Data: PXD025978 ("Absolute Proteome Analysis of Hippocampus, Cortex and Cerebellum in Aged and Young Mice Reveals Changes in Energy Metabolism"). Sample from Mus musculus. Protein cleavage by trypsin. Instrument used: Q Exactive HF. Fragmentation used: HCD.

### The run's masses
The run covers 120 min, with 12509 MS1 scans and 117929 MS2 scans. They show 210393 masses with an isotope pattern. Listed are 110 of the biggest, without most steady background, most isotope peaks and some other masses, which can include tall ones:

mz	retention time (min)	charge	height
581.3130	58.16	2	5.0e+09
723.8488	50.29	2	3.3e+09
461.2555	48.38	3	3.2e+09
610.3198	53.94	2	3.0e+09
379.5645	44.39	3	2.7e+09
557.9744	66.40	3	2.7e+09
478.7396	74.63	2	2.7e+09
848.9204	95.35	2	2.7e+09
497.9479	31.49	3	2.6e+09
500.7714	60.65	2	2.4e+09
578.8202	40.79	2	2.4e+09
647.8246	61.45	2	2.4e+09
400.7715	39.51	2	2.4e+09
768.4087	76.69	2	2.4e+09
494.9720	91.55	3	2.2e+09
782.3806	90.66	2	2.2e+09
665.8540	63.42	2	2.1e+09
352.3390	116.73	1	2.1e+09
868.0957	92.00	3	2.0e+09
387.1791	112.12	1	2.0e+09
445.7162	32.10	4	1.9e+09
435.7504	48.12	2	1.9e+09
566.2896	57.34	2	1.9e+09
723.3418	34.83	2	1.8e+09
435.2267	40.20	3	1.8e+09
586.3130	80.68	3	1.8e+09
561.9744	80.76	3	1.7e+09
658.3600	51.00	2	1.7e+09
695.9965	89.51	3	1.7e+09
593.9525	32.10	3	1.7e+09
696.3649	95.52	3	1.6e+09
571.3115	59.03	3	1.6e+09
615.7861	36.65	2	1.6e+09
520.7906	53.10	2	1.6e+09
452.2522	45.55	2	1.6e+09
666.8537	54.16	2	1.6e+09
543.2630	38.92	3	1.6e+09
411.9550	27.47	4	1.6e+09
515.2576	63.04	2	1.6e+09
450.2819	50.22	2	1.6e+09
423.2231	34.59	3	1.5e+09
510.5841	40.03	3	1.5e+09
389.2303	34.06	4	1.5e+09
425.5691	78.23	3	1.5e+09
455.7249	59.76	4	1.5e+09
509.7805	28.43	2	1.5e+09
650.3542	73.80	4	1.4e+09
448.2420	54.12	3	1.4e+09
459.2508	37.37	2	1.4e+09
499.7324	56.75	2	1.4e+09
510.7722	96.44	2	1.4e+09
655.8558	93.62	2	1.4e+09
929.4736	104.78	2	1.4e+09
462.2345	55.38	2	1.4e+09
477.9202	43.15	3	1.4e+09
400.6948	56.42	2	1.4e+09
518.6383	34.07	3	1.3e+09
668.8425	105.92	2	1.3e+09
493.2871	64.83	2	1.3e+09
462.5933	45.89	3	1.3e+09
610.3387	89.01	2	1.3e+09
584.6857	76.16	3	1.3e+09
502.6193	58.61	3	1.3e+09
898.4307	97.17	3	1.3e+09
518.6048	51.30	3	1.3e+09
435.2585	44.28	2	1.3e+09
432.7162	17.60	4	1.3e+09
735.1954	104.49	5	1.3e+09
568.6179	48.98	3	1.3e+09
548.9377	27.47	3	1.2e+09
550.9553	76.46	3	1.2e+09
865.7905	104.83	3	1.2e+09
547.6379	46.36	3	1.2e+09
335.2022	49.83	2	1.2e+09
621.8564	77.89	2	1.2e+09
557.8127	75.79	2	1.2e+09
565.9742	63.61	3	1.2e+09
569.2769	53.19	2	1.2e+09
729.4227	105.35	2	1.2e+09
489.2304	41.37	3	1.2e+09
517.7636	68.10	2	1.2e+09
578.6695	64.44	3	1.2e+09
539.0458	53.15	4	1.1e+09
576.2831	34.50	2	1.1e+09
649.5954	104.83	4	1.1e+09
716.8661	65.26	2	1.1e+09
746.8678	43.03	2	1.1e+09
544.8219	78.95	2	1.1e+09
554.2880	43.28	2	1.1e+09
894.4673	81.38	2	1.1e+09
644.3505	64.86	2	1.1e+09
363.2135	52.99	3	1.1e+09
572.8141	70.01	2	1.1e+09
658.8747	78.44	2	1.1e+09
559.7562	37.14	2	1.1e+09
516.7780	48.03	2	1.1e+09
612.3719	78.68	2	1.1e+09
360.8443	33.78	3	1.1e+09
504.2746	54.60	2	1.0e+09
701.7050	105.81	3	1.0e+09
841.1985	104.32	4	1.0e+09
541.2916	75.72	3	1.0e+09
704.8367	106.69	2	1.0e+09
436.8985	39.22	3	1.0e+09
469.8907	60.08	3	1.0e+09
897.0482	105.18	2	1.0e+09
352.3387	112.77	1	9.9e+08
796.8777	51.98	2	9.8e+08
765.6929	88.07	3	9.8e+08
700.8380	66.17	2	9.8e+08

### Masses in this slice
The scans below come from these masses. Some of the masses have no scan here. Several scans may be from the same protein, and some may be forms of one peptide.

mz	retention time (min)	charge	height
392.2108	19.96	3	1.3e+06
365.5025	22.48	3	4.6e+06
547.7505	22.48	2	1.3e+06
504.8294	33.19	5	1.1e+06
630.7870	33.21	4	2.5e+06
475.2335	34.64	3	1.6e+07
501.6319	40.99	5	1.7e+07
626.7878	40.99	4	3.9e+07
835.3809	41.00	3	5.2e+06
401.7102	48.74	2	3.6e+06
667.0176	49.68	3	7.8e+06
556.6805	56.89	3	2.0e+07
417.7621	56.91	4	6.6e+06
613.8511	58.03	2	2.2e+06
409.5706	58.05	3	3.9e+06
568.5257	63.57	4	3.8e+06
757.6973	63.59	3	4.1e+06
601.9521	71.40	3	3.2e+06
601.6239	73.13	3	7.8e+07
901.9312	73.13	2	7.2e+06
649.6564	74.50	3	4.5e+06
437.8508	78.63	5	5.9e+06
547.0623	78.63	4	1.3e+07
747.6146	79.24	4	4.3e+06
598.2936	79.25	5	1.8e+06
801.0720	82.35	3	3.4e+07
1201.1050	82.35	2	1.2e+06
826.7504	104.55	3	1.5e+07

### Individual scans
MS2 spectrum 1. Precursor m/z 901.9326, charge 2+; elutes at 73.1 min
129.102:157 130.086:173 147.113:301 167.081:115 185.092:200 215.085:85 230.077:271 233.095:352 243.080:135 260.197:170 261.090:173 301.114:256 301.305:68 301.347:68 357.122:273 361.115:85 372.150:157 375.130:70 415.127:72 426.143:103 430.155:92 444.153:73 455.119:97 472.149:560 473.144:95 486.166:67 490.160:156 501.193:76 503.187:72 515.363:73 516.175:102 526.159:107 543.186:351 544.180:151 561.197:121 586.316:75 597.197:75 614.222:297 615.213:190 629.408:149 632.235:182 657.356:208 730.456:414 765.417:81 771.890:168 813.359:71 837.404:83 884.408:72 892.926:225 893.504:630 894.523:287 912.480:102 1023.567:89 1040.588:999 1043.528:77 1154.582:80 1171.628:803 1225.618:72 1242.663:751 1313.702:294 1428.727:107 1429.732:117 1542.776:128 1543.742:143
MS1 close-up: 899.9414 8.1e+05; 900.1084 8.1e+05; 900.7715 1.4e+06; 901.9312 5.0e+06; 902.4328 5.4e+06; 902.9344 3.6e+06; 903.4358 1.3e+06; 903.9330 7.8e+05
Fragment annotation: {"y1": 147.113, "y2": 260.197, "y4": 515.363, "y5": 629.408, "y6": 730.456, "y8": 1040.588, "y9": 1171.628, "y9^2+": 586.316, "y10": 1242.663, "y11": 1313.702, "y11^2+": 657.356, "y12": 1428.727, "y13": 1542.776, "y13^2+": 771.890, "y14^2+": 837.404, "b2": 261.090, "b3": 375.130, "b4": 490.160, "b5": 561.197, "b6": 632.235, "y1-H2O": 129.102, "y1-NH3": 130.086, "y8-NH3": 1023.567, "b2-H2O": 243.080, "b3-H2O": 357.122, "b4-H2O": 472.149, "b5-H2O": 543.186, "b6-H2O": 614.222, "b6-NH3": 615.213, "a2": 233.095, "p-H2O^2+": 892.926, "internal ND": 230.077, "internal NDA": 301.114, "internal MND": 361.115, "internal NDAA": 372.150, "y12 M+1": 1429.732}
Call: EMNDAAMFYTNRVLK - 0.99

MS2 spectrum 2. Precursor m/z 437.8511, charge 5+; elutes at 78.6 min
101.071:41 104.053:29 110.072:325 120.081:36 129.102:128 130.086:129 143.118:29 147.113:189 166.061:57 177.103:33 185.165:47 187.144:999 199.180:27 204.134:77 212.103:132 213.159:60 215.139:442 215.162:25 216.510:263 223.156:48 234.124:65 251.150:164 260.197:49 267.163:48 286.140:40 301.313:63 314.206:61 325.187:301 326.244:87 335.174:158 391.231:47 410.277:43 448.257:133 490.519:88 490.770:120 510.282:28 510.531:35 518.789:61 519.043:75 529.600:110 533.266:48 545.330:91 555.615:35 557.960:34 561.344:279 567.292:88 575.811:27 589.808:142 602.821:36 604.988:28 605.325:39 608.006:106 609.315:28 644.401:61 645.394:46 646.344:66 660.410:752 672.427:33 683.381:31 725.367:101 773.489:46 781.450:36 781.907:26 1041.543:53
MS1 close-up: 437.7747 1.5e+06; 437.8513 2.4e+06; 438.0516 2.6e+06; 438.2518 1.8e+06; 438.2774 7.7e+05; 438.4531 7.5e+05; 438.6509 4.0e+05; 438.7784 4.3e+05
Fragment annotation: {"y1": 147.113, "y2": 260.197, "y3^2+": 187.144, "y5": 545.330, "y6": 644.401, "y7": 781.450, "y7^2+": 391.231, "y17^3+": 608.006, "b6": 609.315, "b11^2+": 589.808, "b12^2+": 646.344, "b17^3+": 604.988, "y1-H2O": 129.102, "y1-NH3": 130.086, "a2": 199.180, "internal GDI": 286.140, "imm Q": 101.071, "imm M": 104.053, "imm H": 110.072, "b17^3+ M+1": 605.325}
Call: ILHGGMIDRQGLLHVGDIIK - 0.98
Likely interfering peptide: TLVLLMGK, charge 2, m/z 437.77; its peaks: y2 204.134, b2 215.139, b3 314.206, y3 335.174, y4 448.257, y5 561.344, y6 660.410, y7 773.489

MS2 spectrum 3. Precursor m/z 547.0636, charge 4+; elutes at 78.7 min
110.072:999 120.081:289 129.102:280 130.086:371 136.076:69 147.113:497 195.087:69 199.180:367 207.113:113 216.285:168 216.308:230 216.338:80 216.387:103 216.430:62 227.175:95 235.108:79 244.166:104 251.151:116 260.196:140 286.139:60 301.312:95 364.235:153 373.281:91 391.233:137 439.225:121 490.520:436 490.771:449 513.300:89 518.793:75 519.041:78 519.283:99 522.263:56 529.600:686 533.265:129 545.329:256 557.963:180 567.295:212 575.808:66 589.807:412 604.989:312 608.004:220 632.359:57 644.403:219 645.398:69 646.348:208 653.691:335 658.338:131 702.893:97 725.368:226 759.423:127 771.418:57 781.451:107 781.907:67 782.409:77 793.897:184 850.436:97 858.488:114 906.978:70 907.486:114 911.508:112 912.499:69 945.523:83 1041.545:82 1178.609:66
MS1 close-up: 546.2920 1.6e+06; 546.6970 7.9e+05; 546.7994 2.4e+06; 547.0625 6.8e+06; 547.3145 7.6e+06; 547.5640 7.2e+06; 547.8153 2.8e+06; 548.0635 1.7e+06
Same neutral mass as scan 2, at another charge and at about the same time. The peaks in common include scan 2's b17^3+, y1, y2, y5, y6, y7, y7^2+ and y17^3+.
Fragment annotation: {"y1": 147.113, "y2": 260.196, "y3": 373.281, "y5": 545.329, "y6": 644.403, "y7": 781.451, "y7^2+": 391.233, "y17^2+": 911.508, "y17^3+": 608.004, "y18^3+": 653.691, "y18^4+": 490.520, "y19^4+": 518.793, "b2": 227.175, "b3": 364.235, "b11": 1178.609, "b11^2+": 589.807, "b12^2+": 646.348, "b13^2+": 702.893, "b14^2+": 771.418, "b17^2+": 906.978, "b17^3+": 604.989, "y1-H2O": 129.102, "y1-NH3": 130.086, "a2": 199.180, "internal HG": 195.087, "internal LH": 251.151, "internal GDI": 286.139, "imm H": 110.072, "y18^4+ M+1": 490.771, "y19^4+ M+1": 519.041, "b17^2+ M+1": 907.486}
Call: ILHGGMIDRQGLLHVGDIIK - 0.99

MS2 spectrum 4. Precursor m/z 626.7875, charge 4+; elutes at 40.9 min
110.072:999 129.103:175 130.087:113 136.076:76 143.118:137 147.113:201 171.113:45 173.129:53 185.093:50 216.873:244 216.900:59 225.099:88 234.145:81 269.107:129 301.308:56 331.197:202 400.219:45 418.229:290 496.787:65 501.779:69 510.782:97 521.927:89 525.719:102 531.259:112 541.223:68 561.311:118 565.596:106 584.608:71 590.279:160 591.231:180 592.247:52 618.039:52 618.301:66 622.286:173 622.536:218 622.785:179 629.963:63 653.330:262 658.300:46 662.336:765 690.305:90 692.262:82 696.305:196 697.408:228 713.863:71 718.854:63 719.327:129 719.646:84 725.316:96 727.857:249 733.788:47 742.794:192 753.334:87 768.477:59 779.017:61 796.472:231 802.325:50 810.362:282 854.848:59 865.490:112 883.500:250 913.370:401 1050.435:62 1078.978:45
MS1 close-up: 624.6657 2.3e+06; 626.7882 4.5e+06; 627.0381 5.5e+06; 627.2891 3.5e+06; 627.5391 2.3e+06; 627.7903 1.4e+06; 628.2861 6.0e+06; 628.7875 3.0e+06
Fragment annotation: {"y1": 147.113, "y2": 234.145, "y3": 331.197, "y4": 418.229, "y6": 590.279, "y7": 753.334, "y8": 810.362, "y9": 913.370, "y10": 1050.435, "y10^2+": 525.719, "y11^2+": 591.231, "y13^2+": 692.262, "y14^2+": 742.794, "y15^3+": 541.223, "y16^2+": 854.848, "b2": 171.113, "b7": 697.408, "b8": 796.472, "b9": 883.500, "b10^2+": 510.782, "b11^2+": 561.311, "b13^2+": 662.336, "b14^2+": 727.857, "b15^3+": 531.259, "b16^3+": 565.596, "b17^3+": 584.608, "b20^3+": 696.305, "b21^3+": 725.316, "y1-H2O": 129.103, "y1-NH3": 130.087, "y4-H2O": 400.219, "y14-H2O^2+": 733.788, "y15-H2O^2+": 802.325, "b9-H2O": 865.490, "b10-H2O^2+": 501.779, "b13-H2O^2+": 653.330, "b14-H2O^2+": 718.854, "a2": 143.118, "a8": 768.477, "p-H2O^4+": 622.286, "p-NH3^4+": 622.536, "internal SP": 185.093, "internal SH": 225.099, "internal MH": 269.107, "imm H": 110.072, "imm Y": 136.076, "p-NH3^4+ M+1": 622.785}
Call: AVGRLEAVSHTSDMHCGYGDSPSK - 0.99

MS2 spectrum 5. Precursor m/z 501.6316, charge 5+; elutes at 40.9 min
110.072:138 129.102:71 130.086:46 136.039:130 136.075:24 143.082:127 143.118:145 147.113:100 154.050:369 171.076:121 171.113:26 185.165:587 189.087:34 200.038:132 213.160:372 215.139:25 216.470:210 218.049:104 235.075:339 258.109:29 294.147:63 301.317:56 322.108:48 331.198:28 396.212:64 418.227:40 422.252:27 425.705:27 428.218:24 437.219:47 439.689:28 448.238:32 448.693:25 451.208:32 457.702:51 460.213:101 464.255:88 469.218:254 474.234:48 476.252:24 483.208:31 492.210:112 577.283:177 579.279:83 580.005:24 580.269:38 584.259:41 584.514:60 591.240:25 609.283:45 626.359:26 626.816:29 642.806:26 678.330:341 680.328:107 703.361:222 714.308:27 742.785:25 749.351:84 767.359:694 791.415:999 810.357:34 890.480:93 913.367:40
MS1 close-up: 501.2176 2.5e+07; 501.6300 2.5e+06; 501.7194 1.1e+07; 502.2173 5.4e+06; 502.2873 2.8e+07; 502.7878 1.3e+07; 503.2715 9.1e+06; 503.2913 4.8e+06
The same neutral mass as scan 4, at another charge and at about the same time. The peaks in common include scan 4's b2, y1, y3, y4, y8, y9, y11^2+ and y14^2+.
Fragment annotation: {"y1": 147.113, "y3": 331.198, "y4": 418.227, "y8": 810.357, "y9": 913.367, "y11^2+": 591.240, "y14^2+": 742.785, "b2": 171.113, "b6": 626.359, "y1-H2O": 129.102, "y1-NH3": 130.086, "a2": 143.118, "imm H": 110.072, "imm Y": 136.075}
Call: AVGRLEAVSHTSDMHCGYGDSPSK - 0.90
Likely interfering peptide: SM[+15.9949]STDGLM[+15.9949]K, charge 2, m/z 501.22; its peaks: b2 235.075, y2 294.147, y4 464.255, y5 579.279, y6 680.328, y7 767.359

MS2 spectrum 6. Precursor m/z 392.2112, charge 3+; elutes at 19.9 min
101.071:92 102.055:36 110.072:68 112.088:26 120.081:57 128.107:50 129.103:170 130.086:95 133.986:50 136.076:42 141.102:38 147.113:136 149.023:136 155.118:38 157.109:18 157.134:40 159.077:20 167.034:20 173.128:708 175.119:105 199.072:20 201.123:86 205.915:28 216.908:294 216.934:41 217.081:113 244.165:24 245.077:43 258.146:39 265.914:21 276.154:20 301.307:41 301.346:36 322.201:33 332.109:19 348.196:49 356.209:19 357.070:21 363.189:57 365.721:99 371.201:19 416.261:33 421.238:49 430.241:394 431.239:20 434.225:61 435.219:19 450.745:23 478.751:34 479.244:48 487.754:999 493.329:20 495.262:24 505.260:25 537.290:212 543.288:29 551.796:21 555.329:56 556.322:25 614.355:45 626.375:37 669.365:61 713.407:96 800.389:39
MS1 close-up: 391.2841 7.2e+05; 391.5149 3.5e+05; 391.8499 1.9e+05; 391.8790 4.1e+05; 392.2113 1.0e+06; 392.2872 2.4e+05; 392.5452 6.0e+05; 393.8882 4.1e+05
Fragment annotation: {"y1": 175.119, "y3": 416.261, "y5^2+": 322.201, "y6^2+": 365.721, "y7^2+": 430.241, "y8^2+": 487.754, "y9^2+": 537.290, "b2": 201.123, "y1-H2O": 157.109, "y5-NH3": 626.375, "y6-NH3": 713.407, "y7-H2O^2+": 421.238, "y8-H2O^2+": 478.751, "y8-NH3^2+": 479.244, "a2": 173.128, "internal SA": 159.077, "internal ES-H2O": 199.072, "internal ES": 217.081, "internal DE": 245.077, "internal DES": 332.109, "imm Q": 101.071, "imm E": 102.055, "imm R-NH3": 112.088}
Call: TVDESARIQR - 0.99

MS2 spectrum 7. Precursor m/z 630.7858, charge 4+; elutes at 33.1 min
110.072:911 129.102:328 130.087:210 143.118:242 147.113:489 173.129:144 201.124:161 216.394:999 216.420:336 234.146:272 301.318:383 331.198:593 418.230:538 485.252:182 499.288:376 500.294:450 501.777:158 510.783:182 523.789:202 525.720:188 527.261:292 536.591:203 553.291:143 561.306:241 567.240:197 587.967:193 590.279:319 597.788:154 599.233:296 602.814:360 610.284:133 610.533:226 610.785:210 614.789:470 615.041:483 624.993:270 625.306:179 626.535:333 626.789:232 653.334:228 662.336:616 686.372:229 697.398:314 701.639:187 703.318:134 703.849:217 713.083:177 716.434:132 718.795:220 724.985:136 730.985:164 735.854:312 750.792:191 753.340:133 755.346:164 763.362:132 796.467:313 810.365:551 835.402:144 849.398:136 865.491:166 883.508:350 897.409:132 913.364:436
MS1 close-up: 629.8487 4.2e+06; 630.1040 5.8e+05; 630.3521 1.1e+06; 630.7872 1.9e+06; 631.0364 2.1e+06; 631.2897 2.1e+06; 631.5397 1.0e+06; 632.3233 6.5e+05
Compared with scan 5, this peptide measures about 15.99 Da heavier. Shared peaks include scan 5's y1, y3, y4, y8 and y9. Shifted by that mass, divided by the ion's charge: scan 5's y11^2+ to 599.233, y14^2+ to 750.792.
Fragment annotation: {"y1": 147.113, "y2": 234.146, "y3": 331.198, "y4": 418.230, "y6": 590.279, "y7": 753.340, "y8": 810.365, "y9": 913.364, "y10^2+": 525.720, "y11^2+": 599.233, "y14^2+": 750.792, "b7": 697.398, "b8": 796.467, "b9": 883.508, "b10^2+": 510.783, "b11^2+": 561.306, "b13^2+": 662.336, "b14^2+": 735.854, "b15^3+": 536.591, "b20^3+": 701.639, "y1-H2O": 129.102, "y1-NH3": 130.087, "y11-CH4SO^2+": 567.240, "y14-CH4SO^2+": 718.795, "b9-H2O": 865.491, "b10-H2O^2+": 501.777, "b13-H2O^2+": 653.334, "a2": 143.118, "p-CH4SO^4+": 614.789, "p-NH3^4+": 626.535, "imm H": 110.072, "p-CH4SO^4+ M+1": 615.041, "p-NH3^4+ M+1": 626.789}
Call: AVGRLEAVSHTSDM[+15.9949]HCGYGDSPSK - 0.99

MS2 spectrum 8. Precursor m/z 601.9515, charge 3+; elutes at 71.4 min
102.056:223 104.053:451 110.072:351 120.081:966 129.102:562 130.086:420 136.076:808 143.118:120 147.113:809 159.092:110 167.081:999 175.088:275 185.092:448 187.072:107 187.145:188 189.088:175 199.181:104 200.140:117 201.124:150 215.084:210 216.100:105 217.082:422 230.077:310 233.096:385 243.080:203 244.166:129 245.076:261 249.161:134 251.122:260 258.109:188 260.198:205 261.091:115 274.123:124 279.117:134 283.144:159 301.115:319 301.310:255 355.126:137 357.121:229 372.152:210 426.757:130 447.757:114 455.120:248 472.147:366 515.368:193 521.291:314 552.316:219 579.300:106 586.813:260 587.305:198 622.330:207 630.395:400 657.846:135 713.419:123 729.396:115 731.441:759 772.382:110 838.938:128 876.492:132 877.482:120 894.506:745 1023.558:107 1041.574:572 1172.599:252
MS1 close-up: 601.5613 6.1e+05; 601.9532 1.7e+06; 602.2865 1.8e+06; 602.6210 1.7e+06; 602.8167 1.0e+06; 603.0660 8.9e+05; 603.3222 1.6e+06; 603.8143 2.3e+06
Compared with scan 1, this peptide measures about 0.98 Da heavier. The peaks in common include that scan's b2, y1, y2 and y4. Shifted by that mass, divided by the ion's charge: scan 1's y5 to 630.395, y6 to 731.441, y8 to 1041.574, y9^2+ to 586.813, y11^2+ to 657.846.
Fragment annotation: {"y1": 147.113, "y2": 260.198, "y4": 515.368, "y5": 630.395, "y6": 731.441, "y7": 894.506, "y7^2+": 447.757, "y8": 1041.574, "y8^2+": 521.291, "y9^2+": 586.813, "y10^2+": 622.330, "y11^2+": 657.846, "y13^2+": 772.382, "b2": 261.091, "y1-H2O": 129.102, "y1-NH3": 130.086, "y7-H2O": 876.492, "y7-NH3": 877.482, "y8-H2O": 1023.558, "b2-H2O": 243.080, "b3-H2O": 357.121, "b4-H2O": 472.147, "a1": 102.056, "a2": 233.096, "internal DA": 187.072, "internal TN[+0.9840]-CO": 189.088, "internal TN[+0.9840]": 217.082, "internal ND": 230.077, "internal MF-CO": 251.122, "internal DAA": 258.109, "internal AAM": 274.123, "internal MF": 279.117, "internal NDA": 301.115, "internal NDAA": 372.152, "imm M": 104.053, "imm F": 120.081, "imm Y": 136.076}
Call: EMNDAAMFYTN[+0.9840]RVLK - 0.99

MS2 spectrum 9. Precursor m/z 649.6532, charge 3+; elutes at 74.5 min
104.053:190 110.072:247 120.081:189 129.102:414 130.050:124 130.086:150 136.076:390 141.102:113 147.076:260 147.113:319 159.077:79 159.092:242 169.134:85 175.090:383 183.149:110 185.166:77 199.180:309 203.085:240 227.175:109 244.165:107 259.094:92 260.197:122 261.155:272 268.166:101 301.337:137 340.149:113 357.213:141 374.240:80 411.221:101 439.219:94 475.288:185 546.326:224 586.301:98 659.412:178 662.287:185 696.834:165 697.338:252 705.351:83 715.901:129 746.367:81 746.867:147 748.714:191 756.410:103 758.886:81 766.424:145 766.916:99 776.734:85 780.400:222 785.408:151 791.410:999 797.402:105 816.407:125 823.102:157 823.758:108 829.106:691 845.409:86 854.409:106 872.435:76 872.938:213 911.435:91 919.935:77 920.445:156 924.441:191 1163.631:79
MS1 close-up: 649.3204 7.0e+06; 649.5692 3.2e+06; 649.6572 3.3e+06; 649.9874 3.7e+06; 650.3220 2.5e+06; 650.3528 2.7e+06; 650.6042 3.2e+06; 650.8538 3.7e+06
Fragment annotation: {"y1": 147.113, "y2": 261.155, "y3": 374.240, "y4": 475.288, "y5": 546.326, "y6": 659.412, "y16^2+": 872.435, "b2": 203.085, "y1-H2O": 129.102, "y1-NH3": 130.086, "y3-NH3": 357.213, "a2": 175.090, "imm H": 110.072, "y16^2+ M+1": 872.938}
Call: VCIDSEHSSDTLLATLNK as its M+1 isotope - 0.90

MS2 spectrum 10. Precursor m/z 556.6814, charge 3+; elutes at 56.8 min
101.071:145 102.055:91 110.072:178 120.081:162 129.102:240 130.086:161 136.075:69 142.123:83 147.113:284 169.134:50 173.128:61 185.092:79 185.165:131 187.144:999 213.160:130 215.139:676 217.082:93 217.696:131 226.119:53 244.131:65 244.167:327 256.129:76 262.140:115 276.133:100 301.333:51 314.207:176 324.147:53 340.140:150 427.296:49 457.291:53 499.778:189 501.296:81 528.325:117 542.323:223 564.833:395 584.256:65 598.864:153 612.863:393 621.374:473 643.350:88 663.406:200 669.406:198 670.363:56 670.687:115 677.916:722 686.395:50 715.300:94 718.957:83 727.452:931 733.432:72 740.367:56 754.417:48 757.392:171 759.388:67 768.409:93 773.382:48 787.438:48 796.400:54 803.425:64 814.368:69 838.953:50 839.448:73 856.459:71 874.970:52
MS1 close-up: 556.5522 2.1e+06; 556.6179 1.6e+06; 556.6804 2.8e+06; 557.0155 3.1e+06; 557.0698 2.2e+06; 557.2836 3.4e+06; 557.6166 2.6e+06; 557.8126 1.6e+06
Fragment annotation: {"y1": 147.113, "y11^2+": 564.833, "y12^2+": 621.374, "y13^2+": 677.916, "y14^2+": 727.452, "b2": 215.139, "b3": 314.207, "b4": 427.296, "y1-H2O": 129.102, "y1-NH3": 130.086, "y12-NH3^2+": 612.863, "y13-NH3^2+": 669.406, "a2": 187.144, "internal LV-CO": 185.165, "internal LV": 213.160, "imm Q": 101.071}
Call: TLVLIGAQGVGRRSLK - 0.90

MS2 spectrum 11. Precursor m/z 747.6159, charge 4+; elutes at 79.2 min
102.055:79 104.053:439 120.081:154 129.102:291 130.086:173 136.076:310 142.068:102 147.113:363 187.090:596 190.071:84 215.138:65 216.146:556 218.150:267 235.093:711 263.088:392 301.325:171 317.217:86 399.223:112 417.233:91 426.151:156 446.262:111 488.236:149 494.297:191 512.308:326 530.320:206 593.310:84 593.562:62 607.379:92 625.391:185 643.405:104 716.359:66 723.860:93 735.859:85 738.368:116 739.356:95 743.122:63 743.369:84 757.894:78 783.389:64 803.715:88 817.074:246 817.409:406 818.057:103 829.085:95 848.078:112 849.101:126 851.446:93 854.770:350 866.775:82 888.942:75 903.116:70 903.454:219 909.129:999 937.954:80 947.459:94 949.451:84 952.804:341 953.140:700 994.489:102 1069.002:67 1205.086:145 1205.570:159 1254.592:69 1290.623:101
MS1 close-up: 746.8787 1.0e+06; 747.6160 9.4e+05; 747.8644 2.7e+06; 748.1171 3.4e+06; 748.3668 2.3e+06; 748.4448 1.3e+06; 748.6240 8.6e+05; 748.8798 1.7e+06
Fragment annotation: {"y1": 147.113, "y2": 218.150, "y3": 317.217, "y4": 446.262, "y6": 738.368, "y7": 851.446, "y12^2+": 757.894, "y14^2+": 888.942, "y19^3+": 783.389, "y20^3+": 817.074, "y21^3+": 854.770, "y22^3+": 909.129, "y23^3+": 952.804, "b2": 263.088, "b3": 426.151, "b17^2+": 1069.002, "b20^3+": 848.078, "y1-H2O": 129.102, "y1-NH3": 130.086, "a2": 235.093, "p-H2O^4+": 743.122, "p-NH3^4+": 743.369, "internal LT": 215.138, "imm E": 102.055, "imm M": 104.053, "imm F": 120.081, "imm Y": 136.076, "y20^3+ M+1": 817.409, "y23^3+ M+1": 953.140}
Call: MMYLTTRNAEFDRHEIQIYEEVAK - 0.99

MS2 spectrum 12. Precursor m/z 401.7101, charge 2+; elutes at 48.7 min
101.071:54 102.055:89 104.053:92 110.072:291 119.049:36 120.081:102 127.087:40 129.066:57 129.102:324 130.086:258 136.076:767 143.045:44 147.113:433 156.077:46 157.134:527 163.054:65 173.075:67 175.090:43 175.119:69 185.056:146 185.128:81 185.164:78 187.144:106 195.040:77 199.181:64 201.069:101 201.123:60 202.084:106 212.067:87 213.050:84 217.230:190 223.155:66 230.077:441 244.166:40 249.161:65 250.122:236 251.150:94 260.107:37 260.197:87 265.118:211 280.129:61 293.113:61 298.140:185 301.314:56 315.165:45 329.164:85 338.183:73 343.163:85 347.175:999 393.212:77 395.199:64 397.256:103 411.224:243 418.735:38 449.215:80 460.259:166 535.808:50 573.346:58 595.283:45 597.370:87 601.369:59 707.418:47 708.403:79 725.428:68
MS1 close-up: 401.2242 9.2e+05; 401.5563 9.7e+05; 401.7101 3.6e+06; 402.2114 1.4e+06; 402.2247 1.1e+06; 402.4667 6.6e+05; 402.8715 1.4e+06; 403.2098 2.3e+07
Fragment annotation: {"y1": 147.113, "y2": 250.122, "y3": 347.175, "y4": 460.259, "y5": 573.346, "b2": 230.077, "b3": 343.163, "y1-H2O": 129.102, "y1-NH3": 130.086, "y3-H2O": 329.164, "b2-H2O": 212.067, "b2-NH3": 213.050, "a2": 202.084, "a3": 315.165}
Call: DNLIPCK - 0.99

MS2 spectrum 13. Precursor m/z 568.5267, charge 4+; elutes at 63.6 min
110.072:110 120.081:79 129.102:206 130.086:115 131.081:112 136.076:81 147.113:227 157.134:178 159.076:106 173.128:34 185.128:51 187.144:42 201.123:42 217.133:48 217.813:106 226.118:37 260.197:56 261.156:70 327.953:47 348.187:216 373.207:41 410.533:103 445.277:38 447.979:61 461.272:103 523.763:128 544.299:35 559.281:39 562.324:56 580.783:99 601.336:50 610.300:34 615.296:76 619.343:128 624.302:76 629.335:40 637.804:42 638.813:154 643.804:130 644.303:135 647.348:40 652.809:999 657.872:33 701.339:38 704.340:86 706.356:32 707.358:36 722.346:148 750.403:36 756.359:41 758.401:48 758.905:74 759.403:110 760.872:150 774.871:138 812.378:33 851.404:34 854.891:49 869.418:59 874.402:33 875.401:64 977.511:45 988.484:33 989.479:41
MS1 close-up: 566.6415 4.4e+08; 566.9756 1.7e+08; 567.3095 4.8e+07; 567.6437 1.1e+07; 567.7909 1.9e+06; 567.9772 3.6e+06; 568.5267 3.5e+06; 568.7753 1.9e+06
Fragment annotation: {"y1": 147.113, "y2": 261.156, "y2^2+": 131.081, "y3": 348.187, "y4": 461.272, "y5": 562.324, "y6": 619.343, "y7": 722.346, "y8": 869.418, "b6^2+": 373.207, "b8^2+": 523.763, "b9^2+": 580.783, "b10^2+": 624.302, "b11^2+": 652.809, "b12^2+": 701.339, "b13^2+": 774.871, "b15^2+": 854.891, "y1-H2O": 129.102, "y1-NH3": 130.086, "y6-H2O": 601.336, "y7-H2O": 704.340, "y8-H2O": 851.404, "b10-H2O^2+": 615.296, "b11-H2O^2+": 643.804, "b11-NH3^2+": 644.303, "internal GT": 159.076, "internal IS-CO": 173.128, "internal IS": 201.123, "imm F": 120.081}
Call: AFVRRDWDNSGPFCGTISNK as its M+1 isotope - 0.99

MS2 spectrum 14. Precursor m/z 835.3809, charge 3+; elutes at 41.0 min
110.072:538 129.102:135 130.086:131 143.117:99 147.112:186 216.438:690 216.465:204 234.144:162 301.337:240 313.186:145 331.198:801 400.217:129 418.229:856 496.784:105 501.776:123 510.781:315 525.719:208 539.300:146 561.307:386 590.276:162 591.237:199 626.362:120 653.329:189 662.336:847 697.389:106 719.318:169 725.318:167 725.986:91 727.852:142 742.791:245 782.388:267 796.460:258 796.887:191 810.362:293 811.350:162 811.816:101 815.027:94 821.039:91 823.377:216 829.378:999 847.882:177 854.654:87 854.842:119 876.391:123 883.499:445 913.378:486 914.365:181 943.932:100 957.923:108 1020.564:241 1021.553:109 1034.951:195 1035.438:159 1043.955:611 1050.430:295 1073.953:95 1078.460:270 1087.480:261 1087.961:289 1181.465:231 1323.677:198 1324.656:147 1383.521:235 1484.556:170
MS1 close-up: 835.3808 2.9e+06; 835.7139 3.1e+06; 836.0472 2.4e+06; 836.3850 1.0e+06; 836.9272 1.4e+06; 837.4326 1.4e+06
Same neutral mass as scan 4, at another charge and at about the same time. Recurring here: that scan's y6, y8, y9, y10, y10^2+, y11^2+, y14^2+ and y16^2+.
Fragment annotation: {"y1": 147.112, "y2": 234.144, "y3": 331.198, "y4": 418.229, "y6": 590.276, "y8": 810.362, "y9": 913.378, "y10": 1050.430, "y10^2+": 525.719, "y11": 1181.465, "y11^2+": 591.237, "y13": 1383.521, "y14": 1484.556, "y14^2+": 742.791, "y16^2+": 854.842, "b6": 626.362, "b7": 697.389, "b8": 796.460, "b9": 883.499, "b10": 1020.564, "b10^2+": 510.781, "b11^2+": 561.307, "b13": 1323.677, "b13^2+": 662.336, "b14^2+": 727.852, "b16^2+": 847.882, "b17^2+": 876.391, "b18^2+": 957.923, "b20^2+": 1043.955, "b21^2+": 1087.480, "y1-H2O": 129.102, "y1-NH3": 130.086, "y3-H2O": 313.186, "y4-H2O": 400.217, "b10-H2O^2+": 501.776, "b13-H2O^2+": 653.329, "b20-H2O^2+": 1034.951, "b20-NH3^2+": 1035.438, "b21-H2O^2+": 1078.460, "a2": 143.117, "p-H2O^3+": 829.378, "imm H": 110.072}
Call: AVGRLEAVSHTSDMHCGYGDSPSK - 0.99

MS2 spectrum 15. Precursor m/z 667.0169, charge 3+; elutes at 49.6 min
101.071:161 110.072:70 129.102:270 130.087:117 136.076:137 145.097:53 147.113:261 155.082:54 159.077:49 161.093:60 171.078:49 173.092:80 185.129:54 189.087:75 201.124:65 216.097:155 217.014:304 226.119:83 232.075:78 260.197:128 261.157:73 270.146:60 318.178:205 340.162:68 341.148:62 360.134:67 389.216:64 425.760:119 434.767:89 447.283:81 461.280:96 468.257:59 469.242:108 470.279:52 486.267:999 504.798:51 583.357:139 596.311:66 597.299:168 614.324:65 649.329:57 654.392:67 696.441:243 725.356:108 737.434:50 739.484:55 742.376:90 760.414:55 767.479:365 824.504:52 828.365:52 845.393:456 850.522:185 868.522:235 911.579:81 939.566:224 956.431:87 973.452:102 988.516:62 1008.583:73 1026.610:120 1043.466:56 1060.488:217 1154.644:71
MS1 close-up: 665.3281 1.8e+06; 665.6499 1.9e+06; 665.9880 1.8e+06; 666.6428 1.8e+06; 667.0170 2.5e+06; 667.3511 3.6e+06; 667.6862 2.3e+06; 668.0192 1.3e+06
Fragment annotation: {"y1": 147.113, "y2": 261.157, "y3": 318.178, "y4": 389.216, "y5": 486.267, "y6": 614.324, "y8": 845.393, "y9": 973.452, "y10": 1060.488, "b4": 470.279, "b5": 583.357, "b6": 696.441, "b7": 767.479, "b8": 868.522, "b8^2+": 434.767, "b9": 939.566, "b11": 1154.644, "y1-H2O": 129.102, "y1-NH3": 130.087, "y5-NH3": 469.242, "y6-NH3": 597.299, "y7-NH3": 725.356, "y8-NH3": 828.365, "y9-NH3": 956.431, "y10-NH3": 1043.466, "b8-H2O": 850.522, "b8-H2O^2+": 425.760, "b9-H2O^2+": 461.280, "b10-H2O": 1008.583, "b10-H2O^2+": 504.798, "a7": 739.484, "internal AT-CO": 145.097, "internal AT-H2O": 155.082, "internal AS": 159.077, "internal AT": 173.092, "internal AL": 185.129, "internal SQ": 216.097, "internal QP": 226.119, "internal QC": 232.075, "internal PAGN": 340.162, "internal QCQ": 360.134, "imm Q": 101.071}
Call: LERALLATASQCQQPAGNK - 0.99

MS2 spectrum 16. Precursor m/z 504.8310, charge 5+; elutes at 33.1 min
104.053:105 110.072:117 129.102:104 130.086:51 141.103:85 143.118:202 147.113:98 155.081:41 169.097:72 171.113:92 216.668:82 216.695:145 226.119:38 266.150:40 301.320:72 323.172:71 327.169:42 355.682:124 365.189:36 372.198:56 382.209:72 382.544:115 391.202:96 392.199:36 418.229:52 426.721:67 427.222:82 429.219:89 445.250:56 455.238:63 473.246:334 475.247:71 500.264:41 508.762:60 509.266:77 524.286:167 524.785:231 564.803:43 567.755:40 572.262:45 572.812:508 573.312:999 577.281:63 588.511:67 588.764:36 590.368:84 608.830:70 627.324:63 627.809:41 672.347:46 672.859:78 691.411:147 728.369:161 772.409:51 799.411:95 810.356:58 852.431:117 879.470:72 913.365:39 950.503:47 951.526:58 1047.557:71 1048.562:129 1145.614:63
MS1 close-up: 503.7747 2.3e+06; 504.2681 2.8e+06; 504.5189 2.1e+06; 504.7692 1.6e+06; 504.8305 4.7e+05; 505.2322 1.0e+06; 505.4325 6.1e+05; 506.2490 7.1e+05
The same neutral mass as scan 7, in a different charge state and at about the same time. Recurring here: that scan's y1, y4, y8 and y9.
Fragment annotation: {"y1": 147.113, "y4": 418.229, "y8": 810.356, "y9": 913.365, "b2": 171.113, "y1-H2O": 129.102, "y1-NH3": 130.086, "y6-H2O": 572.262, "a2": 143.118, "imm M": 104.053, "imm H": 110.072}
Call: AVGRLEAVSHTSDM[+15.9949]HCGYGDSPSK - 0.60

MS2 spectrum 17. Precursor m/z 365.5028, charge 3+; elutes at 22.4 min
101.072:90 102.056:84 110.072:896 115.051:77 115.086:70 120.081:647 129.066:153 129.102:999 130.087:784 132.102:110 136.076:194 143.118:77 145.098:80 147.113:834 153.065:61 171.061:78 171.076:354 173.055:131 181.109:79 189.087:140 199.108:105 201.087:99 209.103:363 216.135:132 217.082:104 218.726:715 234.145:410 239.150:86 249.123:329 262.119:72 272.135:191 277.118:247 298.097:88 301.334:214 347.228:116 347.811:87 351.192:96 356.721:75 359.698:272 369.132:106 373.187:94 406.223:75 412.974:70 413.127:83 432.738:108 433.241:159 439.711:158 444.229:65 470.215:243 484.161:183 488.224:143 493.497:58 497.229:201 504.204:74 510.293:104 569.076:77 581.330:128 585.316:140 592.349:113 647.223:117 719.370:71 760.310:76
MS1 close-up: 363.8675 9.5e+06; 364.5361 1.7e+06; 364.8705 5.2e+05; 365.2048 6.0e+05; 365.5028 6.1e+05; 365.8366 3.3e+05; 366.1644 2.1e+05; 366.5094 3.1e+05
Fragment annotation: {"y1": 147.113, "y2": 234.145, "y3": 347.228, "y4": 510.293, "y5": 581.330, "y6^2+": 359.698, "y8^2+": 439.711, "y9^2+": 497.229, "b2": 217.082, "y1-H2O": 129.102, "y1-NH3": 130.087, "y2-H2O": 216.135, "y9-H2O^2+": 488.224, "a2": 189.087, "internal GCH": 298.097, "internal GCHA": 369.132, "internal DGCH": 413.127, "imm H": 110.072, "imm Y": 136.076}
Call: TDGCHAYLSK - 0.99

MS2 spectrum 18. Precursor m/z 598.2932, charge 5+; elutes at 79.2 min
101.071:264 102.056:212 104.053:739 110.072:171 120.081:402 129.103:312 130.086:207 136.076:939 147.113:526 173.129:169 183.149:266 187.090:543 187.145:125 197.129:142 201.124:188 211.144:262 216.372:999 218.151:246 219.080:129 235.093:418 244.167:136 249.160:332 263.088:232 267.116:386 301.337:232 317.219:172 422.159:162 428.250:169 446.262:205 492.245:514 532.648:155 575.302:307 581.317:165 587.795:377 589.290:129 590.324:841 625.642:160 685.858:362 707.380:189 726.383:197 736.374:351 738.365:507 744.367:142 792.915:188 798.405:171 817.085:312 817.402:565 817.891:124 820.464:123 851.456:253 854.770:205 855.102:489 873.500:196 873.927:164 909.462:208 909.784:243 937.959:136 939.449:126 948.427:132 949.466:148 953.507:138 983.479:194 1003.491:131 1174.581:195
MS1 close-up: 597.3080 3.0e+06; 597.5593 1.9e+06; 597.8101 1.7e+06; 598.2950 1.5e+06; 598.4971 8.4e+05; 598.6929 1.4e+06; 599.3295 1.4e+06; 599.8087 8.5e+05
The same neutral mass as scan 11, in a different charge state and at about the same time. Recurring here: that scan's y1, y2, y3, y4, y6, y7, y20^3+ and y21^3+.
Fragment annotation: {"y1": 147.113, "y2": 218.151, "y3": 317.219, "y4": 446.262, "y5": 575.302, "y6": 738.365, "y7": 851.456, "y19^2+": 1174.581, "y20^3+": 817.085, "y21^3+": 854.770, "b2": 263.088, "b15^2+": 948.427, "y1-H2O": 129.103, "y1-NH3": 130.086, "y2-NH3": 201.124, "y4-H2O": 428.250, "a2": 235.093, "internal YEE": 422.159, "imm Q": 101.071, "imm E": 102.056, "imm M": 104.053, "imm H": 110.072, "imm F": 120.081, "imm Y": 136.076, "y21^3+ M+1": 855.102}
Call: MMYLTTRNAEFDRHEIQIYEEVAK - 0.99

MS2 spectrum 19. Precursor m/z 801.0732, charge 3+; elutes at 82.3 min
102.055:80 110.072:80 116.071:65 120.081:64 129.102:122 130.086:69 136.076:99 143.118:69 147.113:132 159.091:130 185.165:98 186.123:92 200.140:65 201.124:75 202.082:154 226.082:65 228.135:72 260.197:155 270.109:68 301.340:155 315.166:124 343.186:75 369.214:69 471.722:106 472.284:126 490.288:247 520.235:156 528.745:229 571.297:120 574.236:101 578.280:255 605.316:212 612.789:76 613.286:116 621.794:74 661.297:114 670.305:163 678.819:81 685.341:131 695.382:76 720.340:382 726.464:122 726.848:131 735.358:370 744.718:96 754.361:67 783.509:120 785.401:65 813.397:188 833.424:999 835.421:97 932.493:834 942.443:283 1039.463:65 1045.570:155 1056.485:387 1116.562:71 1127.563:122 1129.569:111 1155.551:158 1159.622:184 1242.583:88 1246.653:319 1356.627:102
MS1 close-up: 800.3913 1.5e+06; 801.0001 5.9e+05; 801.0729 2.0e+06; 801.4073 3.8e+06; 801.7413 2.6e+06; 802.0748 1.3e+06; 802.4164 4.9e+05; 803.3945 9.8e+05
Fragment annotation: {"y1": 147.113, "y2": 260.197, "y4": 490.288, "y5": 605.316, "y6": 720.340, "y7": 833.424, "y8": 932.493, "y9": 1045.570, "y10": 1159.622, "y11": 1246.653, "b2": 343.186, "b4": 571.297, "b5": 685.341, "b6": 813.397, "b7": 942.443, "b7^2+": 471.722, "b8": 1056.485, "b8^2+": 528.745, "b9": 1155.551, "b9^2+": 578.280, "b10": 1242.583, "b10^2+": 621.794, "b11": 1356.627, "b11^2+": 678.819, "b12^2+": 735.358, "y1-H2O": 129.102, "y1-NH3": 130.086, "b8-NH3": 1039.463, "b8-NH3^2+": 520.235, "b10-H2O^2+": 612.789, "b10-NH3^2+": 613.286, "b11-NH3^2+": 670.305, "b12-NH3^2+": 726.848, "a6": 785.401, "a9": 1127.563, "internal NL-CO": 200.140, "internal SN": 202.082, "internal NL": 228.135, "internal SNL": 315.166, "imm E": 102.055, "imm W": 159.091}
Call: WRVENQENVSNLVIDDTELK - 0.99

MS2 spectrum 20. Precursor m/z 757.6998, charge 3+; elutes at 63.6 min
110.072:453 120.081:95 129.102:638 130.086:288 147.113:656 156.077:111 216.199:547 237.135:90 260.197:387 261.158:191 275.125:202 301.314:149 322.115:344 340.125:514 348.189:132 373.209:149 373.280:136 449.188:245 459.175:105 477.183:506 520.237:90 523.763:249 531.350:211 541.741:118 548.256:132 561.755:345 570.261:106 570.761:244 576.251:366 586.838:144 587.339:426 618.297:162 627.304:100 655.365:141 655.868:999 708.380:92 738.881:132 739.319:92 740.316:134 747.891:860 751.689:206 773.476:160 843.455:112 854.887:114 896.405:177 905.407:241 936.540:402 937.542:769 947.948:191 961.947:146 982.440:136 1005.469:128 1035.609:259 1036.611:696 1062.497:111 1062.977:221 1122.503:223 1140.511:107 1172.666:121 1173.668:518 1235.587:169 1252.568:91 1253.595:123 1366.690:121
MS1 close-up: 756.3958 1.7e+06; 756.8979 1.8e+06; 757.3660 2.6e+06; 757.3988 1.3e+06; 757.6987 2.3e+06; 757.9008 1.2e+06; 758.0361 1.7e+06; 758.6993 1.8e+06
Fragment annotation: {"y1": 147.113, "y2": 261.158, "y3": 348.189, "b6^2+": 373.209, "b8^2+": 523.763, "b15^2+": 854.887, "b16^2+": 905.407, "b17^2+": 961.947, "b18^2+": 1005.469, "b19^2+": 1062.497, "y1-H2O": 129.102, "y1-NH3": 130.086, "b16-H2O^2+": 896.405, "p-NH3^3+": 751.689, "imm F": 120.081}
Call: AFVRRDWDNSGPFCGTISNK as its M+1 isotope - 0.90

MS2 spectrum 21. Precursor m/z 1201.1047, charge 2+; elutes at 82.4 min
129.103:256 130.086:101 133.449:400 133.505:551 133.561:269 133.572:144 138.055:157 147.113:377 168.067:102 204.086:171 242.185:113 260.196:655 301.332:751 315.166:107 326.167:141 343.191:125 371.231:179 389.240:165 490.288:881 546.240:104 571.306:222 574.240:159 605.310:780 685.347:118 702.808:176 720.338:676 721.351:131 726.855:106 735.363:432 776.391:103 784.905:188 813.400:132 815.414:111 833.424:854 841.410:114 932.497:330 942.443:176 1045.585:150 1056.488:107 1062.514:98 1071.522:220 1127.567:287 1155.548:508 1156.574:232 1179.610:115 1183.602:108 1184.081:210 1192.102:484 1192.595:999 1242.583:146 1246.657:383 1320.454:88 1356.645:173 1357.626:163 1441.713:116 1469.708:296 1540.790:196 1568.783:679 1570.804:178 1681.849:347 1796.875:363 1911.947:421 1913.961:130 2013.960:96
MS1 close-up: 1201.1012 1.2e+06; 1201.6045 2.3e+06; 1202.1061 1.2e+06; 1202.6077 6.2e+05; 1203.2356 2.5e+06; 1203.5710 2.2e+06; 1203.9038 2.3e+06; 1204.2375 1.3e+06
Same neutral mass as scan 19, in a different charge state and at about the same time. The peaks in common include scan 19's y2, y4, y5, y6, y7, y8, y9 and y11.
Fragment annotation: {"y1": 147.113, "y2": 260.196, "y3": 389.240, "y4": 490.288, "y5": 605.310, "y6": 720.338, "y7": 833.424, "y8": 932.497, "y9": 1045.585, "y11": 1246.657, "b2": 343.191, "b4": 571.306, "b5": 685.347, "b6": 813.400, "b7": 942.443, "b8": 1056.488, "b9": 1155.548, "b10": 1242.583, "b11": 1356.645, "b12": 1469.708, "b12^2+": 735.363, "b13": 1568.783, "b13^2+": 784.905, "b14": 1681.849, "b15": 1796.875, "b16": 1911.947, "b18^2+": 1071.522, "y1-H2O": 129.103, "y1-NH3": 130.086, "y2-H2O": 242.185, "y3-H2O": 371.231, "y7-H2O": 815.414, "y14-H2O": 1570.804, "b2-NH3": 326.167, "b12-NH3^2+": 726.855, "b13-NH3^2+": 776.391, "b18-H2O^2+": 1062.514, "a9": 1127.567, "a12": 1441.713, "a13": 1540.790, "p-H2O^2+": 1192.102, "p-NH3^2+": 1192.595, "internal SNL": 315.166}
Call: WRVENQENVSNLVIDDTELK - 0.99

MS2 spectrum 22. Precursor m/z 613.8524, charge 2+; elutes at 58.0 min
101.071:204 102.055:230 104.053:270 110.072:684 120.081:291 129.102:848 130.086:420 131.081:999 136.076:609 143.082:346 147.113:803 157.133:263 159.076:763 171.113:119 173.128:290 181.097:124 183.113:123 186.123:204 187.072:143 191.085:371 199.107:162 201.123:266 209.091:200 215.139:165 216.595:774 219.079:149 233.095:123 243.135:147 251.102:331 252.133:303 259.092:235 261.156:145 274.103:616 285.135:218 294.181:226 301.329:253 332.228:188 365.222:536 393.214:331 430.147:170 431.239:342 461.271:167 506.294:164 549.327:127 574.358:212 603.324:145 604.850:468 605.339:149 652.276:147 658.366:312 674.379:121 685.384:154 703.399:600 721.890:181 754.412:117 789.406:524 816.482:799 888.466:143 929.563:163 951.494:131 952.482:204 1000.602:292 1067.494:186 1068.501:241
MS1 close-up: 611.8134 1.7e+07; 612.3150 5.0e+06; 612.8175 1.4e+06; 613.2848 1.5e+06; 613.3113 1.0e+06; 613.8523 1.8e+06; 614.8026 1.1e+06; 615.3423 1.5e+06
Fragment annotation: {"y1": 147.113, "y3": 332.228, "y4": 461.271, "y5": 574.358, "y6": 703.399, "y7": 816.482, "y8": 929.563, "y9": 1000.602, "y10^2+": 549.327, "y1-H2O": 129.102, "y1-NH3": 130.086, "y6-H2O": 685.384, "b2-H2O": 209.091, "b4-H2O": 393.214, "b5-H2O": 506.294, "a1": 102.055, "a2": 199.107, "p-H2O^2+": 604.850, "p-NH3^2+": 605.339}
Call: EPALLELEGKK - 0.99

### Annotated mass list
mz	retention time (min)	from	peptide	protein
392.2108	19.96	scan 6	TVDESARIQR	Pals2
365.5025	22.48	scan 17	TDGCHAYLSK	Cap1
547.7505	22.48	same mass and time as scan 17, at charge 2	TDGCHAYLSK	Cap1
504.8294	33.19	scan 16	AVGRLEAVSHTSDM[+15.9949]HCGYGDSPSK (uncertain)	Cap1, if the peptide is right
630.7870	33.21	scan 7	AVGRLEAVSHTSDM[+15.9949]HCGYGDSPSK	Cap1
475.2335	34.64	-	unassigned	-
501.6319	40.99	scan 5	AVGRLEAVSHTSDMHCGYGDSPSK	Cap1
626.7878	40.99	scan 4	AVGRLEAVSHTSDMHCGYGDSPSK	Cap1
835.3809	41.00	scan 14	AVGRLEAVSHTSDMHCGYGDSPSK	Cap1
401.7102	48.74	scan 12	DNLIPCK	Pals2 (or a close relative)
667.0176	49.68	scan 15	LERALLATASQCQQPAGNK	Cap1
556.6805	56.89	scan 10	TLVLIGAQGVGRRSLK	Pals2 (or a close relative)
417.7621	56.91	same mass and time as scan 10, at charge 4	TLVLIGAQGVGRRSLK	Pals2 (or a close relative)
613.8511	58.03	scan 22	EPALLELEGKK	Cap1
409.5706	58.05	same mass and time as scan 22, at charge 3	EPALLELEGKK	Cap1
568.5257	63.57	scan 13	AFVRRDWDNSGPFCGTISNK as its M+1 isotope	Pals2
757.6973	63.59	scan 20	AFVRRDWDNSGPFCGTISNK as its M+1 isotope	Pals2
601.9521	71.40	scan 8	EMNDAAMFYTN[+0.9840]RVLK	Cap1
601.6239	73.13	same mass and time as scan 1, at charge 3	EMNDAAMFYTNRVLK	Cap1
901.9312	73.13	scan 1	EMNDAAMFYTNRVLK	Cap1
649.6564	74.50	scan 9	VCIDSEHSSDTLLATLNK as its M+1 isotope	Atox1
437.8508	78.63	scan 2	ILHGGMIDRQGLLHVGDIIK	Pals2
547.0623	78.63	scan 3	ILHGGMIDRQGLLHVGDIIK	Pals2
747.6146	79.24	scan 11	MMYLTTRNAEFDRHEIQIYEEVAK	Pals2
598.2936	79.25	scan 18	MMYLTTRNAEFDRHEIQIYEEVAK	Pals2
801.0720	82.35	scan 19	WRVENQENVSNLVIDDTELK	Cap1
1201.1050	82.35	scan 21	WRVENQENVSNLVIDDTELK	Cap1
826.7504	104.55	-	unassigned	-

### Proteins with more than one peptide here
- Scans 1, 4, 5, 7, 8, 14, 15, 17, 19, 21 and 22: 6 peptides of Adenylyl cyclase-associated protein 1 (Cap1, P40124). These scans cover residues 14-37, 81-99, 155-169, 317-347 and 412-421 of its 474 residues. Scan 16 may belong here too.
- Scans 2, 3, 6, 10, 11, 12, 13, 18 and 20: 6 peptides of Protein PALS2 (Pals2, Q9JLB0). These scans cover residues 156-175, 244-250, 298-317, 322-345, 353-368 and 502-511 of its 553 residues. 2 of the peptides could also come from a close relative.